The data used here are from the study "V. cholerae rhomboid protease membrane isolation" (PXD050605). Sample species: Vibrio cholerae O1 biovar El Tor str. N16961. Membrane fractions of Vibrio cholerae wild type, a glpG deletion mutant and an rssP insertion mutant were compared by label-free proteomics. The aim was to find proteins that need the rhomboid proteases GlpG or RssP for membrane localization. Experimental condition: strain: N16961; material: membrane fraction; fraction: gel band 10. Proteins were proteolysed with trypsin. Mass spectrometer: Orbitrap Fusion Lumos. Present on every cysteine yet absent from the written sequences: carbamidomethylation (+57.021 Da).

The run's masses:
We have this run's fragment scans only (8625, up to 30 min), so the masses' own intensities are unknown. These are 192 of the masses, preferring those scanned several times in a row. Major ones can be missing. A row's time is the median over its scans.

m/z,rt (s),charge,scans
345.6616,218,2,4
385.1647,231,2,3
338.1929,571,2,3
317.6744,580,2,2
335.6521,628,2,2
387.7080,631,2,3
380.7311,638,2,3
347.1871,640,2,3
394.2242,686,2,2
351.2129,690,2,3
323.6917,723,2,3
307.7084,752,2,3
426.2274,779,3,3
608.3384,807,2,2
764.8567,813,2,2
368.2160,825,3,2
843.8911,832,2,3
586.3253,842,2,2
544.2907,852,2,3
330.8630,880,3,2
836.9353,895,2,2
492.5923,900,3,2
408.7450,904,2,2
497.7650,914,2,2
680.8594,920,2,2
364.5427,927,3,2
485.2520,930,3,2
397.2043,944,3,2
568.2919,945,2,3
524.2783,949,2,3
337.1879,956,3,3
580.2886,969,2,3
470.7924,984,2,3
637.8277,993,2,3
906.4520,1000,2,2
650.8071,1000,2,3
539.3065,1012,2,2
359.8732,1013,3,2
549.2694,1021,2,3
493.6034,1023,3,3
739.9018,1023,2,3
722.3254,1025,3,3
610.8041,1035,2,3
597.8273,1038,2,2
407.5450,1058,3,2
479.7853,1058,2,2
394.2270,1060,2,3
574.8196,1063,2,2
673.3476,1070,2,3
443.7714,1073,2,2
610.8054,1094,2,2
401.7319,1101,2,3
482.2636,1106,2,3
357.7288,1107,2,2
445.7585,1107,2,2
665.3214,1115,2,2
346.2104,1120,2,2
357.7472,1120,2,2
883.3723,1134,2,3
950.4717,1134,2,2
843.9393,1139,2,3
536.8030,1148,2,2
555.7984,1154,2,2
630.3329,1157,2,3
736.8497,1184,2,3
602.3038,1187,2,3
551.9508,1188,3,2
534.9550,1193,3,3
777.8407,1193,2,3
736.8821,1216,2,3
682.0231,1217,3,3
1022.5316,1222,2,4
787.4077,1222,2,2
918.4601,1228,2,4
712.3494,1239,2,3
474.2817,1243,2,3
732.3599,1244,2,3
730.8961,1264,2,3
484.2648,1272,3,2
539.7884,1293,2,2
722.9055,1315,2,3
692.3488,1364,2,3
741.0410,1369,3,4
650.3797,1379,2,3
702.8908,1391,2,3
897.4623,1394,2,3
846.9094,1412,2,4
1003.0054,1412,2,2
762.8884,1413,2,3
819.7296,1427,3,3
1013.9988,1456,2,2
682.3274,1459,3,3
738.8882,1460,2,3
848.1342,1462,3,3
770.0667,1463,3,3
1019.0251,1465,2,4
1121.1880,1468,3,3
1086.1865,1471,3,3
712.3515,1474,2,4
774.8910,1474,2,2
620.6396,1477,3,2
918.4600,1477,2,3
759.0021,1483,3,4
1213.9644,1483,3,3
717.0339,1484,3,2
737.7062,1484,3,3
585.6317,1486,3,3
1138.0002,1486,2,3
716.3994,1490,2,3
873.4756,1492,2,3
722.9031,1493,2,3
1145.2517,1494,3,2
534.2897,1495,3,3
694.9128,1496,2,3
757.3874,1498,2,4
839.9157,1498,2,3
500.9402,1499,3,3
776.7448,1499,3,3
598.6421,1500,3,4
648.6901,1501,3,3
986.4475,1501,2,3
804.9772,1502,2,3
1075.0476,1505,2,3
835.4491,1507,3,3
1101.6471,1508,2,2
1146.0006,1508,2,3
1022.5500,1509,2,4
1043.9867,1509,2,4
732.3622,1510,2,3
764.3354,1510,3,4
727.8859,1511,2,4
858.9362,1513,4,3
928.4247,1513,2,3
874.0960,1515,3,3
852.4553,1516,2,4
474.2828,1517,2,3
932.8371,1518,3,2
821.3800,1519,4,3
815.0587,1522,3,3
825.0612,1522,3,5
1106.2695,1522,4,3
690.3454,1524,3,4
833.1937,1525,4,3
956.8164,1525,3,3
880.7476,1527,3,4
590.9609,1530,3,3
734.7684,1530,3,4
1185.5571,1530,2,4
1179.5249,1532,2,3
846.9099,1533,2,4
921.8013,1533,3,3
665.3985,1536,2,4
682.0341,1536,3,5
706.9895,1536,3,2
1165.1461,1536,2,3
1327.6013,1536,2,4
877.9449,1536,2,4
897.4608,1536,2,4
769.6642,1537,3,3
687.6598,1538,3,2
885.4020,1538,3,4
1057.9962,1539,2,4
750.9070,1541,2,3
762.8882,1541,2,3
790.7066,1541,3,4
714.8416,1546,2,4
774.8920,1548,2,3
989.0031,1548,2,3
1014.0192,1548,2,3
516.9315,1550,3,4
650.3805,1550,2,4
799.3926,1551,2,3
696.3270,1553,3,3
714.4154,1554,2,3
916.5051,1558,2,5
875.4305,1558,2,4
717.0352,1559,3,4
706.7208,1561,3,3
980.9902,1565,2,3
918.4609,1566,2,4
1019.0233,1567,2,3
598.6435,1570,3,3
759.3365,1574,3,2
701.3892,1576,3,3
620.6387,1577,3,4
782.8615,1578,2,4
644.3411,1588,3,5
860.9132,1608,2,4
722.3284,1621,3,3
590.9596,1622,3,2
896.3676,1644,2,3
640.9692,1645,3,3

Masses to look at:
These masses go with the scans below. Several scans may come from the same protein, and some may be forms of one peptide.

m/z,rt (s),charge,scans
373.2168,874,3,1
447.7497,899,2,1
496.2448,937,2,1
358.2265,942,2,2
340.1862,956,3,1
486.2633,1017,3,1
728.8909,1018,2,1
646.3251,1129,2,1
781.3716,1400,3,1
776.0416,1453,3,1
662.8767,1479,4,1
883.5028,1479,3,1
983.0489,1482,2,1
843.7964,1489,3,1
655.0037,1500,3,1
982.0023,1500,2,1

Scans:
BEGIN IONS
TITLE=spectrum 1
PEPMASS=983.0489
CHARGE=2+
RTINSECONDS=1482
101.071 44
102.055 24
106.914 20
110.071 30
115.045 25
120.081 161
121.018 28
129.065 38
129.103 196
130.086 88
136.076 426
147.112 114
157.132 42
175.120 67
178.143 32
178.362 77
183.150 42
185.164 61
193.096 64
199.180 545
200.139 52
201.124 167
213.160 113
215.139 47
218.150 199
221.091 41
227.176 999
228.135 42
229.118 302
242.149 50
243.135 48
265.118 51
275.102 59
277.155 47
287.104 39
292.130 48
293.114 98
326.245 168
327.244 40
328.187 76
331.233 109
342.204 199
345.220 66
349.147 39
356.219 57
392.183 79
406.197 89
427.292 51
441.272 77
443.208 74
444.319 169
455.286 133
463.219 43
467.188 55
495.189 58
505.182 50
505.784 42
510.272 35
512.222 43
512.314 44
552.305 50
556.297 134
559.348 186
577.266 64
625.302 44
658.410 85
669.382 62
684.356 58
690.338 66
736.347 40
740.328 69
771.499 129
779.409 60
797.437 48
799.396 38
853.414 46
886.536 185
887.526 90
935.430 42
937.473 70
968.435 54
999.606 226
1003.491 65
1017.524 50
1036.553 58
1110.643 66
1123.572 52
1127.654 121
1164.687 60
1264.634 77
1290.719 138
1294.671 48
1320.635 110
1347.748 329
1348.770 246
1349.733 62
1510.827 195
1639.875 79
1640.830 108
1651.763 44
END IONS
Peptide matches:
  ILVEYGYQLDLVDLIAK (prob. 99%)
Annotated peaks: 101.071 is immonium Q | 102.055 is immonium E | 129.103 is y1-H2O+ | 130.086 is y1-NH3+ | 136.076 is immonium Y | 147.112 is y1+ | 185.164 is int. LV-CO | 193.096 is int. YG-CO | 199.180 is a2+ | 200.139 is y2-H2O+ | 201.124 is y2-NH3+ | 213.160 is int. LV | 218.150 is y2+ | 221.091 is int. YG | 227.176 is b2+ | 229.118 is int. VE | 242.149 is int. QL | 265.118 is int. EY-CO | 275.102 is int. EY-H2O | 292.130 is int. YQ | 293.114 is int. EY | 326.245 is b3+ | 328.187 is int. DLV | 331.233 is y3+ | 342.204 is int. LVE | 392.183 is int. VEY | 427.292 is y4-NH3+ | 441.272 is int. LDLV | 444.319 is y4+ | 455.286 is b4+ | 559.348 is y5+ | 658.410 is y6+ | 771.499 is y7+ | 886.536 is y8+ | 999.606 is y9+ | 1110.643 is y10-NH3+ | 1127.654 is y10+ | 1290.719 is y11+ | 1347.748 is y12+ | 1510.827 is y13+ | 1639.875 is y14+

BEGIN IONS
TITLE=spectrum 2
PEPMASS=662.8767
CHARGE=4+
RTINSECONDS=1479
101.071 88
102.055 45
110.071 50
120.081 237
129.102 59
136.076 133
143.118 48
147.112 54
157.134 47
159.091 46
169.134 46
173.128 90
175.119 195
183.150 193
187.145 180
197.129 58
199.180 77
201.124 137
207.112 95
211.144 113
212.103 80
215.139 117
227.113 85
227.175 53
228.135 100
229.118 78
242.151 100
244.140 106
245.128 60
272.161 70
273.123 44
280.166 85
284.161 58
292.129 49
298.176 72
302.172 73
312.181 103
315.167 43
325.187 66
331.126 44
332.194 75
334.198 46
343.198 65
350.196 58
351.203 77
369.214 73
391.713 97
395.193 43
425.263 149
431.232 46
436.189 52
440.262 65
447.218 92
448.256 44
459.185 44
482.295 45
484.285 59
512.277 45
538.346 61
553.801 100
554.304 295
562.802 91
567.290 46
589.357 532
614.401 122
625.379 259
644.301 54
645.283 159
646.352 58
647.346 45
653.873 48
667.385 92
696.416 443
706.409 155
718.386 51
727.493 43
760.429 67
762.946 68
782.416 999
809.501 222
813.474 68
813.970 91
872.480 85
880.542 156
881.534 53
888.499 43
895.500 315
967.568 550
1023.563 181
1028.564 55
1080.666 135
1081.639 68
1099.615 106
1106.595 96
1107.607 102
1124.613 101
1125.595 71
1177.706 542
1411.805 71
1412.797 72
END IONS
Peptide matches:
  SRPVNLDLQTISFPISAIASILHR (prob. 99%)
Annotated peaks: 101.071 is immonium Q | 110.071 is immonium H | 120.081 is immonium F | 169.134 is int. PV-CO | 173.128 is int. IS-CO | 175.119 is y1+ | 183.150 is int. PI-CO | 187.145 is int. TI-CO | 197.129 is int. PV | 199.180 is int. IL-CO | 201.124 is int. IS | 211.144 is int. PI | 215.139 is int. TI | 227.113 is b2-NH3+ | 227.175 is int. IL | 228.135 is int. NL | 229.118 is int. LD | 242.151 is int. LQ | 244.140 is b2+ | 245.128 is int. FP | 272.161 is int. ISA | 280.166 is int. PIS-H2O | 284.161 is int. TIS-H2O | 298.176 is int. PIS | 302.172 is int. TIS | 312.181 is y2+ | 325.187 is int. LQT-H2O | 334.198 is b6++ | 343.198 is int. LQT | 369.214 is int. PISA | 391.713 is b7++ | 425.263 is y3+ | 440.262 is b4+ | 448.256 is b8++ | 482.295 is int. PISAI | 484.285 is y9++ | 512.277 is b9++ | 538.346 is y4+ | 553.801 is b10-H2O++ | 554.304 is b5+ | 562.802 is b10++ | 589.357 is y11++ | 625.379 is y5+ | 667.385 is b6+ | 696.416 is y6+ | 706.409 is y13++ | 762.946 is y14++ | 782.416 is b7+ | 809.501 is y7+ | 813.474 is y15++ | 813.970 is y15++ M+1 | 880.542 is y8+ | 895.500 is b8+ | 967.568 is y9+ | 1023.563 is b9+ | 1106.595 is b10-H2O+ | 1107.607 is b10-H2O+ M+1 | 1124.613 is b10+ | 1177.706 is y11+ | 1411.805 is y13+ | 1412.797 is y13+ M+1

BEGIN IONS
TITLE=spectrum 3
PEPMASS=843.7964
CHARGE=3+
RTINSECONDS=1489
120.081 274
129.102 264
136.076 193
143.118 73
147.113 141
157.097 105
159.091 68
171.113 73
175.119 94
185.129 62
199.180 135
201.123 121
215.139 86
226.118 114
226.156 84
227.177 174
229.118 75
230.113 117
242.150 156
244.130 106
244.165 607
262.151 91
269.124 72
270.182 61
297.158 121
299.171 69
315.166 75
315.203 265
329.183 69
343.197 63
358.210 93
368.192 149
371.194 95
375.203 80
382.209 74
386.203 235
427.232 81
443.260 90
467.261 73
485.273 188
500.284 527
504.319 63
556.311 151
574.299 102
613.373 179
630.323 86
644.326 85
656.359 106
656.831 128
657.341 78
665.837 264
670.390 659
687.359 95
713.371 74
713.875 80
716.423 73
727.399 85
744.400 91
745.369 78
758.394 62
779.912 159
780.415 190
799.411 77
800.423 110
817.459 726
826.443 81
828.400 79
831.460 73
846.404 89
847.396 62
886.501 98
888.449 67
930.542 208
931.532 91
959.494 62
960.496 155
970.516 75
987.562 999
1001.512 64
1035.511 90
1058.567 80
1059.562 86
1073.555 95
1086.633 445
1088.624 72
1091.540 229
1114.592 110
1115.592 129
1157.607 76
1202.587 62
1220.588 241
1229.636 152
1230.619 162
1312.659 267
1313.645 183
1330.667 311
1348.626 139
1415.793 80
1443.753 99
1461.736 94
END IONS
Peptide matches:
  GVSAAVAMADKLDTIVGIFGIGQAPK (prob. 99%)
Annotated peaks: 120.081 is immonium F | 129.102 is a2+ | 143.118 is int. AV-CO | 147.113 is y1+ | 157.097 is b2+ | 171.113 is int. AV | 201.123 is int. LD-CO | 215.139 is int. TI | 226.118 is b3-H2O+ | 226.156 is y2-H2O+ | 229.118 is int. LD | 230.113 is int. SAA | 242.150 is int. AAV | 244.130 is b3+ | 244.165 is y2+ | 270.182 is int. IVG | 297.158 is b4-H2O+ | 299.171 is int. IGQ | 315.166 is b4+ | 315.203 is y3+ | 329.183 is int. VSAA | 358.210 is a5+ | 368.192 is b5-H2O+ | 375.203 is int. GIFG | 386.203 is b5+ | 443.260 is y4+ | 467.261 is b6-H2O+ | 485.273 is b6+ | 500.284 is y5+ | 556.311 is b7+ | 613.373 is y6+ | 656.831 is b14-H2O++ | 665.837 is b14++ | 670.390 is y7+ | 687.359 is b8+ | 713.371 is b15-H2O++ | 713.875 is b15-NH3++ | 758.394 is b9+ | 800.423 is b17++ | 817.459 is y8+ | 886.501 is y17++ | 930.542 is y9+ | 987.562 is y10+ | 1001.512 is b11+ | 1086.633 is y11+ | 1114.592 is b12+ | 1115.592 is b12+ M+1 | 1229.636 is b13+ | 1312.659 is b14-H2O+ | 1313.645 is b14-NH3+ | 1330.667 is b14+ | 1415.793 is y14+ | 1443.753 is b15+

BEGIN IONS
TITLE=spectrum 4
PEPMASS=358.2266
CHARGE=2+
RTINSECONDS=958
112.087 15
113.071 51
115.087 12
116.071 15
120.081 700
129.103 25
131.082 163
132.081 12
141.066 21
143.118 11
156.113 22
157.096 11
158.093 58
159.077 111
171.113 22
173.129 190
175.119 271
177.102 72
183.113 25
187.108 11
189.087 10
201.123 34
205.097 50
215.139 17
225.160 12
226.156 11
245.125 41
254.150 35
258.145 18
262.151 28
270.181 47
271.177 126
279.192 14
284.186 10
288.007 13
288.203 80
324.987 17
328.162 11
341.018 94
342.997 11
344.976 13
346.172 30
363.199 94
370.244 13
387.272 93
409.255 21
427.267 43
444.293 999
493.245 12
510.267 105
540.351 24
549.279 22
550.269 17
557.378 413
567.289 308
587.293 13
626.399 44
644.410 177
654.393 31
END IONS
Peptide matches:
  ASLGVLR (prob. 99%)
Annotated peaks: 112.087 is immonium R-NH3 | 129.103 is int. GV-CO | 131.082 is a2+ | 141.066 is b2-H2O+ | 143.118 is int. LG-CO | 157.096 is int. GV | 158.093 is y1-NH3+ | 159.077 is b2+ | 171.113 is int. LG | 173.129 is int. SL-CO | 175.119 is y1+ | 183.113 is int. SL-H2O | 201.123 is int. SL | 254.150 is b3-H2O+ | 258.145 is int. SLG | 270.181 is int. LGV | 271.177 is y2-NH3+ | 279.192 is y5++ | 288.203 is y2+ | 370.244 is y3-NH3+ | 387.272 is y3+ | 427.267 is y4-NH3+ | 444.293 is y4+ | 540.351 is y5-NH3+ | 557.378 is y5+ | 626.399 is y6-H2O+ | 644.410 is y6+

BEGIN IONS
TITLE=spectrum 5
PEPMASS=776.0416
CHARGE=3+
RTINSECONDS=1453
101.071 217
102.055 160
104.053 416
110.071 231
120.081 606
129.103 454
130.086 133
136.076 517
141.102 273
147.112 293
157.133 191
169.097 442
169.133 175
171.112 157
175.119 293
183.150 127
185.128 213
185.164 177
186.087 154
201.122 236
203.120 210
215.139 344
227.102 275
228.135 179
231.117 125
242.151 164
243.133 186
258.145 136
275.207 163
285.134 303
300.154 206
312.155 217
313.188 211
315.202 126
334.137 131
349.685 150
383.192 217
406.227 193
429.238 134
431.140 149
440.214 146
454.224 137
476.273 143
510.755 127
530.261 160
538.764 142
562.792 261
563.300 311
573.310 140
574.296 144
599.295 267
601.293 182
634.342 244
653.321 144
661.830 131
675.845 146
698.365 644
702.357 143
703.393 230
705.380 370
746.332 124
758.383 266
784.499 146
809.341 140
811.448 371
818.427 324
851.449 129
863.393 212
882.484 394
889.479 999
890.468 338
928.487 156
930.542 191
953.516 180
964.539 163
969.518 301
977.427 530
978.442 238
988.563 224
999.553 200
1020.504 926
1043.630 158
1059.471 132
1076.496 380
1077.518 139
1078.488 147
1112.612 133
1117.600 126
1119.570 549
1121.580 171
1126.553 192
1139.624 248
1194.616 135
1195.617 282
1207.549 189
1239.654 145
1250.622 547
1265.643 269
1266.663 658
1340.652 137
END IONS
Peptide matches:
  APVDAFFDNVMVMADDEALKK (prob. 98%)
Annotated peaks: 102.055 is immonium E | 104.053 is immonium M | 120.081 is immonium F | 129.103 is y1-H2O+ | 130.086 is y1-NH3+ | 141.102 is a2+ | 147.112 is y1+ | 169.097 is b2+ | 275.207 is y2+ | 312.155 is int. PVD | 334.137 is int. DAF | 383.192 is b4+ | 431.140 is int. ADDE | 454.224 is b5+ | 510.755 is y9++ | 530.261 is int. PVDAF | 601.293 is b6+ | 703.393 is y6+ | 818.427 is y7+ | 863.393 is b8+ | 889.479 is y8+ | 977.427 is b9+ | 1020.504 is y9+ | 1059.471 is b10-NH3+ | 1076.496 is b10+ | 1119.570 is y10+ | 1207.549 is b11+ | 1250.622 is y11+
Further peaks fit a co-eluting peptide: HVYAQVIAANGSEVIAAASTVEK [z=3] - 476.273 is y4+ | 563.300 is y5+ | 599.295 is b5+ | 634.342 is y6+ | 698.365 is b6+ | 705.380 is y7+ | 811.448 is b7+ | 882.484 is b8+ | 953.516 is b9+ | 988.563 is y10+ | 1340.652 is b13+

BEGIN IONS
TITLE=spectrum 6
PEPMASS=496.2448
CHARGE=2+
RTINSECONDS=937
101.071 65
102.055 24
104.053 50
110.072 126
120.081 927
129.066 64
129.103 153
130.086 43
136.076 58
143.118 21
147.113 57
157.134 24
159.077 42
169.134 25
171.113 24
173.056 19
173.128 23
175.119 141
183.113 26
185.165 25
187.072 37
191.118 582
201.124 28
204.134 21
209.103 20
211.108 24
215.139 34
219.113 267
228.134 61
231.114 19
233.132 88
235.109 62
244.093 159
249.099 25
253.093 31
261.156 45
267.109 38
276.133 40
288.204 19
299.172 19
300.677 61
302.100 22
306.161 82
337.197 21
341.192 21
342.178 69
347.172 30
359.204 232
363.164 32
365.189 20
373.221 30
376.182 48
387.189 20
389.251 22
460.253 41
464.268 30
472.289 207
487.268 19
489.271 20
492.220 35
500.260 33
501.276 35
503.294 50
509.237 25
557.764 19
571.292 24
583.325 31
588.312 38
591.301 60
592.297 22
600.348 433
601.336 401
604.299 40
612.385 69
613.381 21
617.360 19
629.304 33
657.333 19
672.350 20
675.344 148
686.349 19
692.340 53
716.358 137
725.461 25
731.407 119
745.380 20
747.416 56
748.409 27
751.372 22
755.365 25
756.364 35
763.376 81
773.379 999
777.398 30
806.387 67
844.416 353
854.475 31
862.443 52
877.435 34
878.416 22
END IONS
Peptide matches:
  FAGDELPSR (prob. 99%)
Annotated peaks: 101.071 is int. AG-CO | 102.055 is immonium E | 120.081 is immonium F | 129.066 is int. AG | 173.056 is int. GD | 175.119 is y1+ | 191.118 is a2+ | 219.113 is b2+ | 228.134 is y4-NH3++ | 244.093 is int. AGD | 276.133 is b3+ | 302.100 is int. GDE | 341.192 is y3-H2O+ | 342.178 is y3-NH3+ | 359.204 is y3+ | 387.189 is y7++ | 472.289 is y4+ | 583.325 is y5-H2O+ | 601.336 is y5+ | 716.358 is y6+ | 755.365 is y7-H2O+ | 773.379 is y7+ | 844.416 is y8+

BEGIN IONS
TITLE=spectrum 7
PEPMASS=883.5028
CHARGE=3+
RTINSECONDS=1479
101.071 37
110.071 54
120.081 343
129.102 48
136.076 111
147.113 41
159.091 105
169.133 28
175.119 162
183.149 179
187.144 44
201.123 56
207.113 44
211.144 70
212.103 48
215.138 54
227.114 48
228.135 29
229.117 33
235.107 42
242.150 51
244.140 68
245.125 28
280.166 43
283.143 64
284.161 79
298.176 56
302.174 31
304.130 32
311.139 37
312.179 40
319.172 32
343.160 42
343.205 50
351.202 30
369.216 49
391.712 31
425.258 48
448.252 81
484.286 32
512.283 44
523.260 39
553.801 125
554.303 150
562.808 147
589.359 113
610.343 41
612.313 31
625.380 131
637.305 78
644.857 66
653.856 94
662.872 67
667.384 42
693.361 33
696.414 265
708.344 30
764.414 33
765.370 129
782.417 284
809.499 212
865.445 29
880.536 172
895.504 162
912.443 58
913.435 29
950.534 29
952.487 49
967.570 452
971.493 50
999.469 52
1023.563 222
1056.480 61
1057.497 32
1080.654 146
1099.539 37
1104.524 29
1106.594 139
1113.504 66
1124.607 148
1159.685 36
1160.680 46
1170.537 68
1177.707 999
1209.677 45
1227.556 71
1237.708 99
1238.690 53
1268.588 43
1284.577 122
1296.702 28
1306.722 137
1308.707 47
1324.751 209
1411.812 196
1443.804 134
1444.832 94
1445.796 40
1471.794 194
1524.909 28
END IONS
The same neutral mass as scan 2, in a different charge state and at about the same time. Shared peaks include that scan's y6+, y7+, y8+, y9+, y9++, y11+, y11++ and y13+.
Peptide matches:
  SRPVNLDLQTISFPISAIASILHR (prob. 99%)
Annotated peaks: 101.071 is immonium Q | 110.071 is immonium H | 120.081 is immonium F | 175.119 is y1+ | 183.149 is int. PI-CO | 187.144 is int. TI-CO | 201.123 is int. IS | 207.113 is int. SF-CO | 211.144 is int. PI | 215.138 is int. TI | 227.114 is b2-NH3+ | 228.135 is int. NL | 229.117 is int. LD | 235.107 is int. SF | 242.150 is int. LQ | 244.140 is b2+ | 280.166 is int. PIS-H2O | 284.161 is int. TIS-H2O | 298.176 is int. PIS | 302.174 is int. TIS | 312.179 is y2+ | 343.160 is int. NLD | 369.216 is int. PISA | 391.712 is b7++ | 425.258 is y3+ | 448.252 is b8++ | 484.286 is y9++ | 512.283 is b9++ | 553.801 is b10-H2O++ | 554.303 is b5+ | 562.808 is b10++ | 589.359 is y11++ | 610.343 is b11-H2O++ | 625.380 is y5+ | 653.856 is b12-H2O++ | 662.872 is b12++ | 667.384 is b6+ | 696.414 is y6+ | 764.414 is b7-H2O+ | 782.417 is b7+ | 809.499 is y7+ | 880.536 is y8+ | 895.504 is b8+ | 950.534 is y9-NH3+ | 967.570 is y9+ | 1023.563 is b9+ | 1080.654 is y10+ | 1106.594 is b10-H2O+ | 1124.607 is b10+ | 1159.685 is y11-H2O+ | 1160.680 is y11-NH3+ | 1177.707 is y11+ | 1237.708 is b11+ | 1306.722 is b12-H2O+ | 1324.751 is p++ | 1411.812 is y13+ | 1443.804 is a13+ | 1471.794 is b13+ | 1524.909 is y14+

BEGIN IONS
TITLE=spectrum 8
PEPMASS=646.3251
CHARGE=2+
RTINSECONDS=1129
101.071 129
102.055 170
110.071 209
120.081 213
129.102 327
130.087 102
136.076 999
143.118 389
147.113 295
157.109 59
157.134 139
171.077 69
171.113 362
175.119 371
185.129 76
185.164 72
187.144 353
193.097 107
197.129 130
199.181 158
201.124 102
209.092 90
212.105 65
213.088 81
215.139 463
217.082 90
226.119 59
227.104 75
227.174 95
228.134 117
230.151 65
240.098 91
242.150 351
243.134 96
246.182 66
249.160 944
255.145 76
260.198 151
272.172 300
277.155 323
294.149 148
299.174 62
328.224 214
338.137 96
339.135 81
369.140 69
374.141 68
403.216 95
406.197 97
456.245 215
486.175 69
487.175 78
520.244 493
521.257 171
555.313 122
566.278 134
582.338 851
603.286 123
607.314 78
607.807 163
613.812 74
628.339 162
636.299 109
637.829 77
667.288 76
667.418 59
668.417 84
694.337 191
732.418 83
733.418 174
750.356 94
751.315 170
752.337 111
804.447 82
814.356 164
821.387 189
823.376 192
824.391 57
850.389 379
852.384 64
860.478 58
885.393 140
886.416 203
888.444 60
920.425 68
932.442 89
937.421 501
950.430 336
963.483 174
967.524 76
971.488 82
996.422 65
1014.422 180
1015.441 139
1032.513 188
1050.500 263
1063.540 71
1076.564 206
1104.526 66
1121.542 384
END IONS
Peptide matches:
  AVALNEQYMPR (prob. 99%)
Annotated peaks: 101.071 is immonium Q | 102.055 is immonium E | 136.076 is immonium Y | 143.118 is a2+ | 157.109 is y1-H2O+ | 171.113 is b2+ | 175.119 is y1+ | 242.150 is b3+ | 255.145 is y2-NH3+ | 272.172 is y2+ | 403.216 is y3+ | 566.278 is y4+ | 694.337 is y5+ | 823.376 is y6+ | 937.421 is y7+ | 1050.500 is y8+ | 1121.542 is y9+

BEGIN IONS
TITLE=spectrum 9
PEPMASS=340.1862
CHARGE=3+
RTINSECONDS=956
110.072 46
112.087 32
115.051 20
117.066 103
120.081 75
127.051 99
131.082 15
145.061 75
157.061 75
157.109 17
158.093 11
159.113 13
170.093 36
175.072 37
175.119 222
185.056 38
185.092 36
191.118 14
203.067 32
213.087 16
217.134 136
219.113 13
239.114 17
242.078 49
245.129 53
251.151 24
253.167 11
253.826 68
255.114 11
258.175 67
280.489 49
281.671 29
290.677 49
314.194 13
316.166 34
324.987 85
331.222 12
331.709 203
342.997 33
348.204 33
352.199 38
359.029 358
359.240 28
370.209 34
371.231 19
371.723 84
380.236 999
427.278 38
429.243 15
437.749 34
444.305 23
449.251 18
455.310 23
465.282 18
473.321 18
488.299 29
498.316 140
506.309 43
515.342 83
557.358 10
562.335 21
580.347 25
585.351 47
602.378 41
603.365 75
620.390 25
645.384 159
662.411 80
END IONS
Peptide matches:
  GSDPFALRR (prob. 99%)
Annotated peaks: 112.087 is immonium R-NH3 | 117.066 is a2+ | 120.081 is immonium F | 127.051 is b2-H2O+ | 145.061 is b2+ | 157.109 is y1-H2O+ | 158.093 is y1-NH3+ | 175.072 is int. SD-CO | 175.119 is y1+ | 185.056 is int. SD-H2O | 185.092 is int. DP-CO | 191.118 is int. FA-CO | 203.067 is int. SD | 213.087 is int. DP | 217.134 is int. PF-CO | 219.113 is int. FA | 242.078 is b3-H2O+ | 245.129 is int. PF | 253.826 is y6+++ | 258.175 is y4++ | 314.194 is y2-NH3+ | 316.166 is int. PFA | 331.222 is y2+ | 331.709 is y5++ | 371.723 is y6-NH3++ | 380.236 is y6++ | 427.278 is y3-NH3+ | 437.749 is y7++ | 444.305 is y3+ | 488.299 is int. FALR | 498.316 is y4-NH3+ | 515.342 is y4+ | 585.351 is int. PFALR | 645.384 is y5-NH3+ | 662.411 is y5+

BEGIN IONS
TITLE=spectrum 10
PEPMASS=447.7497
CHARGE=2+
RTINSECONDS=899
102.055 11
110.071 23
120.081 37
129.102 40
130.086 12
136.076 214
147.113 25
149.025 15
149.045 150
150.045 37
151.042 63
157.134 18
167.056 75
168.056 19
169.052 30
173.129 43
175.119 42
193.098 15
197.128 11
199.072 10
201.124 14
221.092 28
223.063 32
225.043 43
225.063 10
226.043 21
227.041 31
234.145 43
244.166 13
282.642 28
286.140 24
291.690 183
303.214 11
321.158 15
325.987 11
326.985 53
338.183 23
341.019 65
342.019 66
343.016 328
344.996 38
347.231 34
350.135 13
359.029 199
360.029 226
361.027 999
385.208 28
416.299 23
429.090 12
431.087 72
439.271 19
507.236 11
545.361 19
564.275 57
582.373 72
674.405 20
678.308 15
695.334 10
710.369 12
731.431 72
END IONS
Peptide matches:
  YGEVVISK (prob. 90%)
Annotated peaks: 102.055 is immonium E | 129.102 is y1-H2O+ | 130.086 is y1-NH3+ | 136.076 is immonium Y | 147.113 is y1+ | 193.098 is a2+ | 221.092 is b2+ | 234.145 is y2+ | 347.231 is y3+ | 350.135 is b3+ | 545.361 is y5+ | 674.405 is y6+ | 731.431 is y7+

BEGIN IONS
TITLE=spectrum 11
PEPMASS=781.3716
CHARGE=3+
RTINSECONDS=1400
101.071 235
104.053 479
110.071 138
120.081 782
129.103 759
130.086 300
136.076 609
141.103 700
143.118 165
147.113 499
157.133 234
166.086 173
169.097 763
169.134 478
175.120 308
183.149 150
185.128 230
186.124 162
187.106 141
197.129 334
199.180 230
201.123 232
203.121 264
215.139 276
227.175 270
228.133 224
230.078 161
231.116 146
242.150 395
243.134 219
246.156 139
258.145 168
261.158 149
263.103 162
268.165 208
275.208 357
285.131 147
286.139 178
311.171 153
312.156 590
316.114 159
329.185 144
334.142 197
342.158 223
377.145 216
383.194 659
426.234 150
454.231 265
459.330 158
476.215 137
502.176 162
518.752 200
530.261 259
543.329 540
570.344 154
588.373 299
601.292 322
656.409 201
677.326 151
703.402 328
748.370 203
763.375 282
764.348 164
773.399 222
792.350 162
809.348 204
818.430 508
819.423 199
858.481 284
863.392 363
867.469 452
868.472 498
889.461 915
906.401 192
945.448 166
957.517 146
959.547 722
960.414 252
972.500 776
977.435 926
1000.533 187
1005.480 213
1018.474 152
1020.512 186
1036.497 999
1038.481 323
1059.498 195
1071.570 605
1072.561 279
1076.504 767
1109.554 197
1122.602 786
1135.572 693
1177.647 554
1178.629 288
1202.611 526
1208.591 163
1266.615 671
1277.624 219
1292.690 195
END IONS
Compared with scan 5, the neutral mass is about 15.99 Da heavier. Shared peaks include that scan's b8+, b9+, b10+, y1+, y2+, y6+, y7+ and y8+. Shifted by that mass, divided by the ion's charge: that scan's y9+ to 1036.497, y9++ to 518.752, y10+ to 1135.572, y11+ to 1266.615.
Peptide matches:
  APVDAFFDNVMVM[Oxidation]ADDEALKK (prob. 95%)
Annotated peaks: 104.053 is immonium M | 120.081 is immonium F | 129.103 is y1-H2O+ | 130.086 is y1-NH3+ | 141.103 is a2+ | 147.113 is y1+ | 169.097 is b2+ | 268.165 is b3+ | 275.208 is y2+ | 286.139 is int. VDA | 312.156 is int. PVD | 316.114 is int. DEA | 334.142 is int. DAF | 377.145 is int. FDN | 383.194 is b4+ | 426.234 is a5+ | 454.231 is b5+ | 459.330 is y4+ | 476.215 is int. FDNV | 518.752 is y9++ | 530.261 is int. PVDAF | 588.373 is y5+ | 601.292 is b6+ | 677.326 is int. PVDAFF | 703.402 is y6+ | 748.370 is b7+ | 818.430 is y7+ | 863.392 is b8+ | 889.461 is y8+ | 960.414 is b9-NH3+ | 972.500 is y9-CH4SO+ | 977.435 is b9+ | 1018.474 is y9-H2O+ | 1036.497 is y9+ | 1059.498 is b10-NH3+ | 1071.570 is y10-CH4SO+ | 1076.504 is b10+ | 1135.572 is y10+ | 1202.611 is y11-CH4SO+ | 1266.615 is y11+

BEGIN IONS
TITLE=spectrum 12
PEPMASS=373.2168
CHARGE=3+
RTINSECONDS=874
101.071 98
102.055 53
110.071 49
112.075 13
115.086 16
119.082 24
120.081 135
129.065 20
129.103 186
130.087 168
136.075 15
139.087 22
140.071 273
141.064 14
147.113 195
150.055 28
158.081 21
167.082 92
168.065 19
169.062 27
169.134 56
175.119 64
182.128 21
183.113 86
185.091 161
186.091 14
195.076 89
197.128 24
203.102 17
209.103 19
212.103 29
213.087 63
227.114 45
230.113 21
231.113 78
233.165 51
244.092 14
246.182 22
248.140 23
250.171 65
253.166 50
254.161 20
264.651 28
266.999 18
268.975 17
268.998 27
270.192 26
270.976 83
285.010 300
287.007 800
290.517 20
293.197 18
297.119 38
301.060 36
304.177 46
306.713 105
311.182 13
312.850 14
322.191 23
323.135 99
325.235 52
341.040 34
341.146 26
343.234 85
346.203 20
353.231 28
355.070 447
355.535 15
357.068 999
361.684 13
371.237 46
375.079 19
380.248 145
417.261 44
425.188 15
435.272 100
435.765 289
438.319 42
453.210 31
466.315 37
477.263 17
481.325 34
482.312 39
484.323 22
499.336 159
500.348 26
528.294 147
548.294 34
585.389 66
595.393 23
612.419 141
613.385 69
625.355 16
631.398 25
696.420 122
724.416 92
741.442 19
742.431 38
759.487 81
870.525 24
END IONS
Peptide matches:
  ETQFIRPVK (prob. 99%)
Annotated peaks: 101.071 is immonium Q | 102.055 is a1+ | 120.081 is immonium F | 129.103 is y1-H2O+ | 130.087 is y1-NH3+ | 147.113 is y1+ | 203.102 is a2+ | 213.087 is b2-H2O+ | 246.182 is y2+ | 250.171 is y4++ | 306.713 is y5++ | 341.146 is b3-H2O+ | 343.234 is y3+ | 353.231 is int. RPV | 380.248 is y6++ | 417.261 is int. FIR | 435.765 is y7-NH3++ | 466.315 is int. IRPV | 477.263 is b8-H2O++ | 481.325 is y4-H2O+ | 482.312 is y4-NH3+ | 499.336 is y4+ | 595.393 is y5-NH3+ | 612.419 is y5+ | 759.487 is y6+ | 870.525 is y7-NH3+

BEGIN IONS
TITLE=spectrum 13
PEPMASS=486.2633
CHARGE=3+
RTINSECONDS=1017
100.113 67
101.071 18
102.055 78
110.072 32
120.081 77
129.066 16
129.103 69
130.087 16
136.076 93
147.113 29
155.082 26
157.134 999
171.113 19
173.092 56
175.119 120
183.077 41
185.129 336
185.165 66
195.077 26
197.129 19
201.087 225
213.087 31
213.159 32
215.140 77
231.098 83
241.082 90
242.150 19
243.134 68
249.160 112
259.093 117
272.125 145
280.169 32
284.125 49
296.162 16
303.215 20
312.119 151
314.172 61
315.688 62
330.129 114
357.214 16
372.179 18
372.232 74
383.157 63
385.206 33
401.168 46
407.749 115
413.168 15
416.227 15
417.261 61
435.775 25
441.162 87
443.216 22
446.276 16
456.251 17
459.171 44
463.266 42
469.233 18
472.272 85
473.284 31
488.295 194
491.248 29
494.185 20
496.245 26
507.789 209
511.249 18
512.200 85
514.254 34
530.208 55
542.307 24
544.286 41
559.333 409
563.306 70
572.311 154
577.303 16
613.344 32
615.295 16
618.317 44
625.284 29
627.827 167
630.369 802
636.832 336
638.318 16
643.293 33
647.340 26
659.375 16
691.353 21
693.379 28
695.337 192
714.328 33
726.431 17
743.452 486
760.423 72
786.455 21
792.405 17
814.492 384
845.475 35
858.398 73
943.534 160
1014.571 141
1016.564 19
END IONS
Peptide matches:
  ALEEAEALAAANKR (prob. 99%)
Annotated peaks: 102.055 is immonium E | 157.134 is a2+ | 173.092 is int. EA-CO | 175.119 is y1+ | 183.077 is int. EA-H2O | 185.129 is b2+ | 201.087 is int. EA | 215.140 is int. LE-CO | 231.098 is int. EE-CO | 241.082 is int. EE-H2O | 243.134 is int. LE | 259.093 is int. EE | 272.125 is int. AEA | 280.169 is y5++ | 296.162 is b3-H2O+ | 303.215 is y2+ | 312.119 is int. EEA-H2O | 314.172 is b3+ | 315.688 is y6++ | 330.129 is int. EEA | 372.179 is int. LEE | 372.232 is y7++ | 385.206 is int. AEAL | 401.168 is int. EAEA | 407.749 is y8++ | 417.261 is y3+ | 443.216 is b4+ | 459.171 is int. EEAE | 463.266 is y9-H2O++ | 472.272 is y9++ | 488.295 is y4+ | 496.245 is b5-H2O+ | 507.789 is y10++ | 514.254 is b5+ | 542.307 is y5-NH3+ | 559.333 is y5+ | 563.306 is y11-H2O++ | 572.311 is y11++ | 613.344 is y6-NH3+ | 615.295 is a6+ | 625.284 is b6-H2O+ | 627.827 is y12-H2O++ | 630.369 is y6+ | 636.832 is y12++ | 643.293 is b6+ | 693.379 is y13++ | 714.328 is b7+ | 726.431 is y7-NH3+ | 743.452 is y7+ | 814.492 is y8+ | 943.534 is y9+ | 1014.571 is y10+

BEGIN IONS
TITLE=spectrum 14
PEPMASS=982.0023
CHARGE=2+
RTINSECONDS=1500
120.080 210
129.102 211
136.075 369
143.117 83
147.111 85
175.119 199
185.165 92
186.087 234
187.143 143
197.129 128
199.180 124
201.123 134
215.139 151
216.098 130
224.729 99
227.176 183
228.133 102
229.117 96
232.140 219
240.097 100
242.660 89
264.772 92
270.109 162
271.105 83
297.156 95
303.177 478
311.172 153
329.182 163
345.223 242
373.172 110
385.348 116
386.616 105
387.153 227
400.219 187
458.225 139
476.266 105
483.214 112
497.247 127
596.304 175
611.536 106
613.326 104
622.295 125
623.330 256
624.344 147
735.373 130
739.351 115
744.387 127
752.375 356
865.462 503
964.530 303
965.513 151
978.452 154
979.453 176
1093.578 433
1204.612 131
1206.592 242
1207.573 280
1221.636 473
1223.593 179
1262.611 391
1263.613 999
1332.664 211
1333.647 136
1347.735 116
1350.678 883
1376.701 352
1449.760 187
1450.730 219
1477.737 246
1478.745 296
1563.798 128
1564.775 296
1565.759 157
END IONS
Peptide matches:
  LTNANVEQEVIEFMLGR (prob. 99%)
Annotated peaks: 120.080 is immonium F | 175.119 is y1+ | 186.087 is int. NA | 187.143 is a2+ | 197.129 is b2-H2O+ | 201.123 is int. VE-CO | 215.139 is b2+ | 216.098 is int. TN | 229.117 is int. VE | 232.140 is y2+ | 311.172 is b3-H2O+ | 329.182 is b3+ | 345.223 is y3+ | 387.153 is int. EQE | 400.219 is b4+ | 476.266 is y4+ | 596.304 is b6-NH3+ | 613.326 is b6+ | 623.330 is y5+ | 752.375 is y6+ | 865.462 is y7+ | 964.530 is y8+ | 1093.578 is y9+ | 1204.612 is y10-NH3+ | 1221.636 is y10+ | 1332.664 is y11-H2O+ | 1333.647 is y11-NH3+ | 1350.678 is y11+ | 1449.760 is y12+ | 1563.798 is y13+

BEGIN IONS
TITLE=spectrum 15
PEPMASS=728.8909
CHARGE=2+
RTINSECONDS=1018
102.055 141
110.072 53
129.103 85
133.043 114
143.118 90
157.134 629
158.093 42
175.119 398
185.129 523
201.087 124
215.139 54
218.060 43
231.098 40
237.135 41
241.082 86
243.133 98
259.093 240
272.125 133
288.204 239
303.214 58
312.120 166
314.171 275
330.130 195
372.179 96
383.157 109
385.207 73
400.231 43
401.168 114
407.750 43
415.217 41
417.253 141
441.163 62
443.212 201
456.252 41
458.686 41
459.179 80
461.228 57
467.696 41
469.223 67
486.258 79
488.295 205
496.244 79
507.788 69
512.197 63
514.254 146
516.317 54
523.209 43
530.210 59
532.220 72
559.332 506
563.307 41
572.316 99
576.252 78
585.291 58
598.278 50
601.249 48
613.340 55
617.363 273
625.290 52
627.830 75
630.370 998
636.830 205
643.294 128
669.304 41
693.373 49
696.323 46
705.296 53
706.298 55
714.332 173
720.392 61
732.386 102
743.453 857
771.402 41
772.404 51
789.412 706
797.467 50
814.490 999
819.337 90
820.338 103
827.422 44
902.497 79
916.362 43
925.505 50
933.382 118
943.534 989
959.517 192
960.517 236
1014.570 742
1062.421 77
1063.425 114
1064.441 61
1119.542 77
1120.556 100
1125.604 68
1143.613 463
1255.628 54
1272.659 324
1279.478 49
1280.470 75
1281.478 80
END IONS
Same neutral mass as scan 13, at another charge and at about the same time. Shared peaks include that scan's y8+, y8++, y9+, y10+, y10++, y11++, y12++ and y13++.
Peptide matches:
  ALEEAEALAAANKR (prob. 99%)
Annotated peaks: 102.055 is immonium E | 157.134 is a2+ | 158.093 is y1-NH3+ | 175.119 is y1+ | 185.129 is b2+ | 201.087 is int. EA | 215.139 is int. LE-CO | 231.098 is int. EE-CO | 241.082 is int. EE-H2O | 243.133 is int. LE | 259.093 is int. EE | 272.125 is int. AEA | 303.214 is y2+ | 312.120 is int. EEA-H2O | 314.171 is b3+ | 330.130 is int. EEA | 372.179 is int. LEE | 385.207 is int. AEAL | 400.231 is y3-NH3+ | 401.168 is int. EAEA | 407.750 is y8++ | 415.217 is a4+ | 417.253 is y3+ | 443.212 is b4+ | 486.258 is a5+ | 488.295 is y4+ | 496.244 is b5-H2O+ | 507.788 is y10++ | 514.254 is b5+ | 559.332 is y5+ | 563.307 is y11-H2O++ | 572.316 is y11++ | 613.340 is y6-NH3+ | 625.290 is b6-H2O+ | 627.830 is y12-H2O++ | 630.370 is y6+ | 636.830 is y12++ | 643.294 is b6+ | 693.373 is y13++ | 696.323 is b7-H2O+ | 714.332 is b7+ | 743.453 is y7+ | 797.467 is y8-NH3+ | 814.490 is y8+ | 827.422 is b8+ | 943.534 is y9+ | 1014.570 is y10+ | 1125.604 is y11-H2O+ | 1143.613 is y11+ | 1255.628 is y12-NH3+ | 1272.659 is y12+

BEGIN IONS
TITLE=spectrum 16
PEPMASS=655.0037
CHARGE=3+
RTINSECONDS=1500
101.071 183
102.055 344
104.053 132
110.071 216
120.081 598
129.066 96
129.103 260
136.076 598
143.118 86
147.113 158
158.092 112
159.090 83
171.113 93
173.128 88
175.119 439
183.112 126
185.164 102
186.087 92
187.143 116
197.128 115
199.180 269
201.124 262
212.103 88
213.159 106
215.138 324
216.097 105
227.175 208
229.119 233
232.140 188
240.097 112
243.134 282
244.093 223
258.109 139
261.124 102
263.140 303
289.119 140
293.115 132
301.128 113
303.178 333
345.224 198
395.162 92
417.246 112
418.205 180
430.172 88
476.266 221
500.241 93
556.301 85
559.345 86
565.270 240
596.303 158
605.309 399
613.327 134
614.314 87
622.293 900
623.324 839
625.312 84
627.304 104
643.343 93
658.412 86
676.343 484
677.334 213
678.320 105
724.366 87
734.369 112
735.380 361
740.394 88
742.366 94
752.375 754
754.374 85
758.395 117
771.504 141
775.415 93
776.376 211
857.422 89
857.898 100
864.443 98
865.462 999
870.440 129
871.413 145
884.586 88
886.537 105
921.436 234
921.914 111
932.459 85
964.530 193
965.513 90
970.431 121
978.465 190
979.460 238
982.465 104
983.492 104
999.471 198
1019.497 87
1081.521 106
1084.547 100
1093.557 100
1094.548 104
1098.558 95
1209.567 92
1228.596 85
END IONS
Same neutral mass as scan 14, in a different charge state and at about the same time. Shared peaks include scan 14's y2+, y3+, y4+, y5+, y6+, y7+, y8+ and y9+.
Peptide matches:
  LTNANVEQEVIEFMLGR (prob. 99%)
Annotated peaks: 101.071 is immonium Q | 102.055 is immonium E | 104.053 is immonium M | 120.081 is immonium F | 158.092 is y1-NH3+ | 175.119 is y1+ | 187.143 is a2+ | 197.128 is b2-H2O+ | 215.138 is b2+ | 232.140 is y2+ | 345.224 is y3+ | 476.266 is y4+ | 596.303 is b6-NH3+ | 613.327 is b6+ | 623.324 is y5+ | 724.366 is b7-H2O+ | 734.369 is y6-H2O+ | 742.366 is b7+ | 752.375 is y6+ | 865.462 is y7+ | 870.440 is b8+ | 964.530 is y8+ | 982.465 is b9-NH3+ | 999.471 is b9+ | 1081.521 is b10-NH3+ | 1093.557 is y9+ | 1098.558 is b10+

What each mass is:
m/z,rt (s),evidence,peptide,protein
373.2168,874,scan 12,ETQFIRPVK,glyS
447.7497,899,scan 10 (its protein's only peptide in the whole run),YGEVVISK,VC_A0395 (rests on one peptide)
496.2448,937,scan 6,FAGDELPSR,glyS
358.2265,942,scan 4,ASLGVLR,glyS
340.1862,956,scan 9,GSDPFALRR,glyS
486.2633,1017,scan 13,ALEEAEALAAANKR,glyS
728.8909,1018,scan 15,ALEEAEALAAANKR,glyS
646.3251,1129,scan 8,AVALNEQYMPR,glyS
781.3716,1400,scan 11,APVDAFFDNVMVM[Oxidation]ADDEALKK,glyS
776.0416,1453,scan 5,APVDAFFDNVMVMADDEALKK,glyS
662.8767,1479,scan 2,SRPVNLDLQTISFPISAIASILHR,Succinate dehydrogenase cytochrome b556 subunit (Q9KQA9)
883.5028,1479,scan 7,SRPVNLDLQTISFPISAIASILHR,Succinate dehydrogenase cytochrome b556 subunit (Q9KQA9)
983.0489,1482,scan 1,ILVEYGYQLDLVDLIAK,glyS
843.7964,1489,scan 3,GVSAAVAMADKLDTIVGIFGIGQAPK,glyS
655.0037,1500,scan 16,LTNANVEQEVIEFMLGR,glyS
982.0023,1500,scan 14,LTNANVEQEVIEFMLGR,glyS

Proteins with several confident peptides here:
- Scans 1, 3, 4, 5, 6, 8, 9, 11, 12, 13, 14, 15 and 16: 10 peptides of Glycine--tRNA ligase beta subunit (glyS, Q9KVW8). These scans cover residues 153-161, 426-504, 513-529, 570-583 and 644-664 of its 688 residues.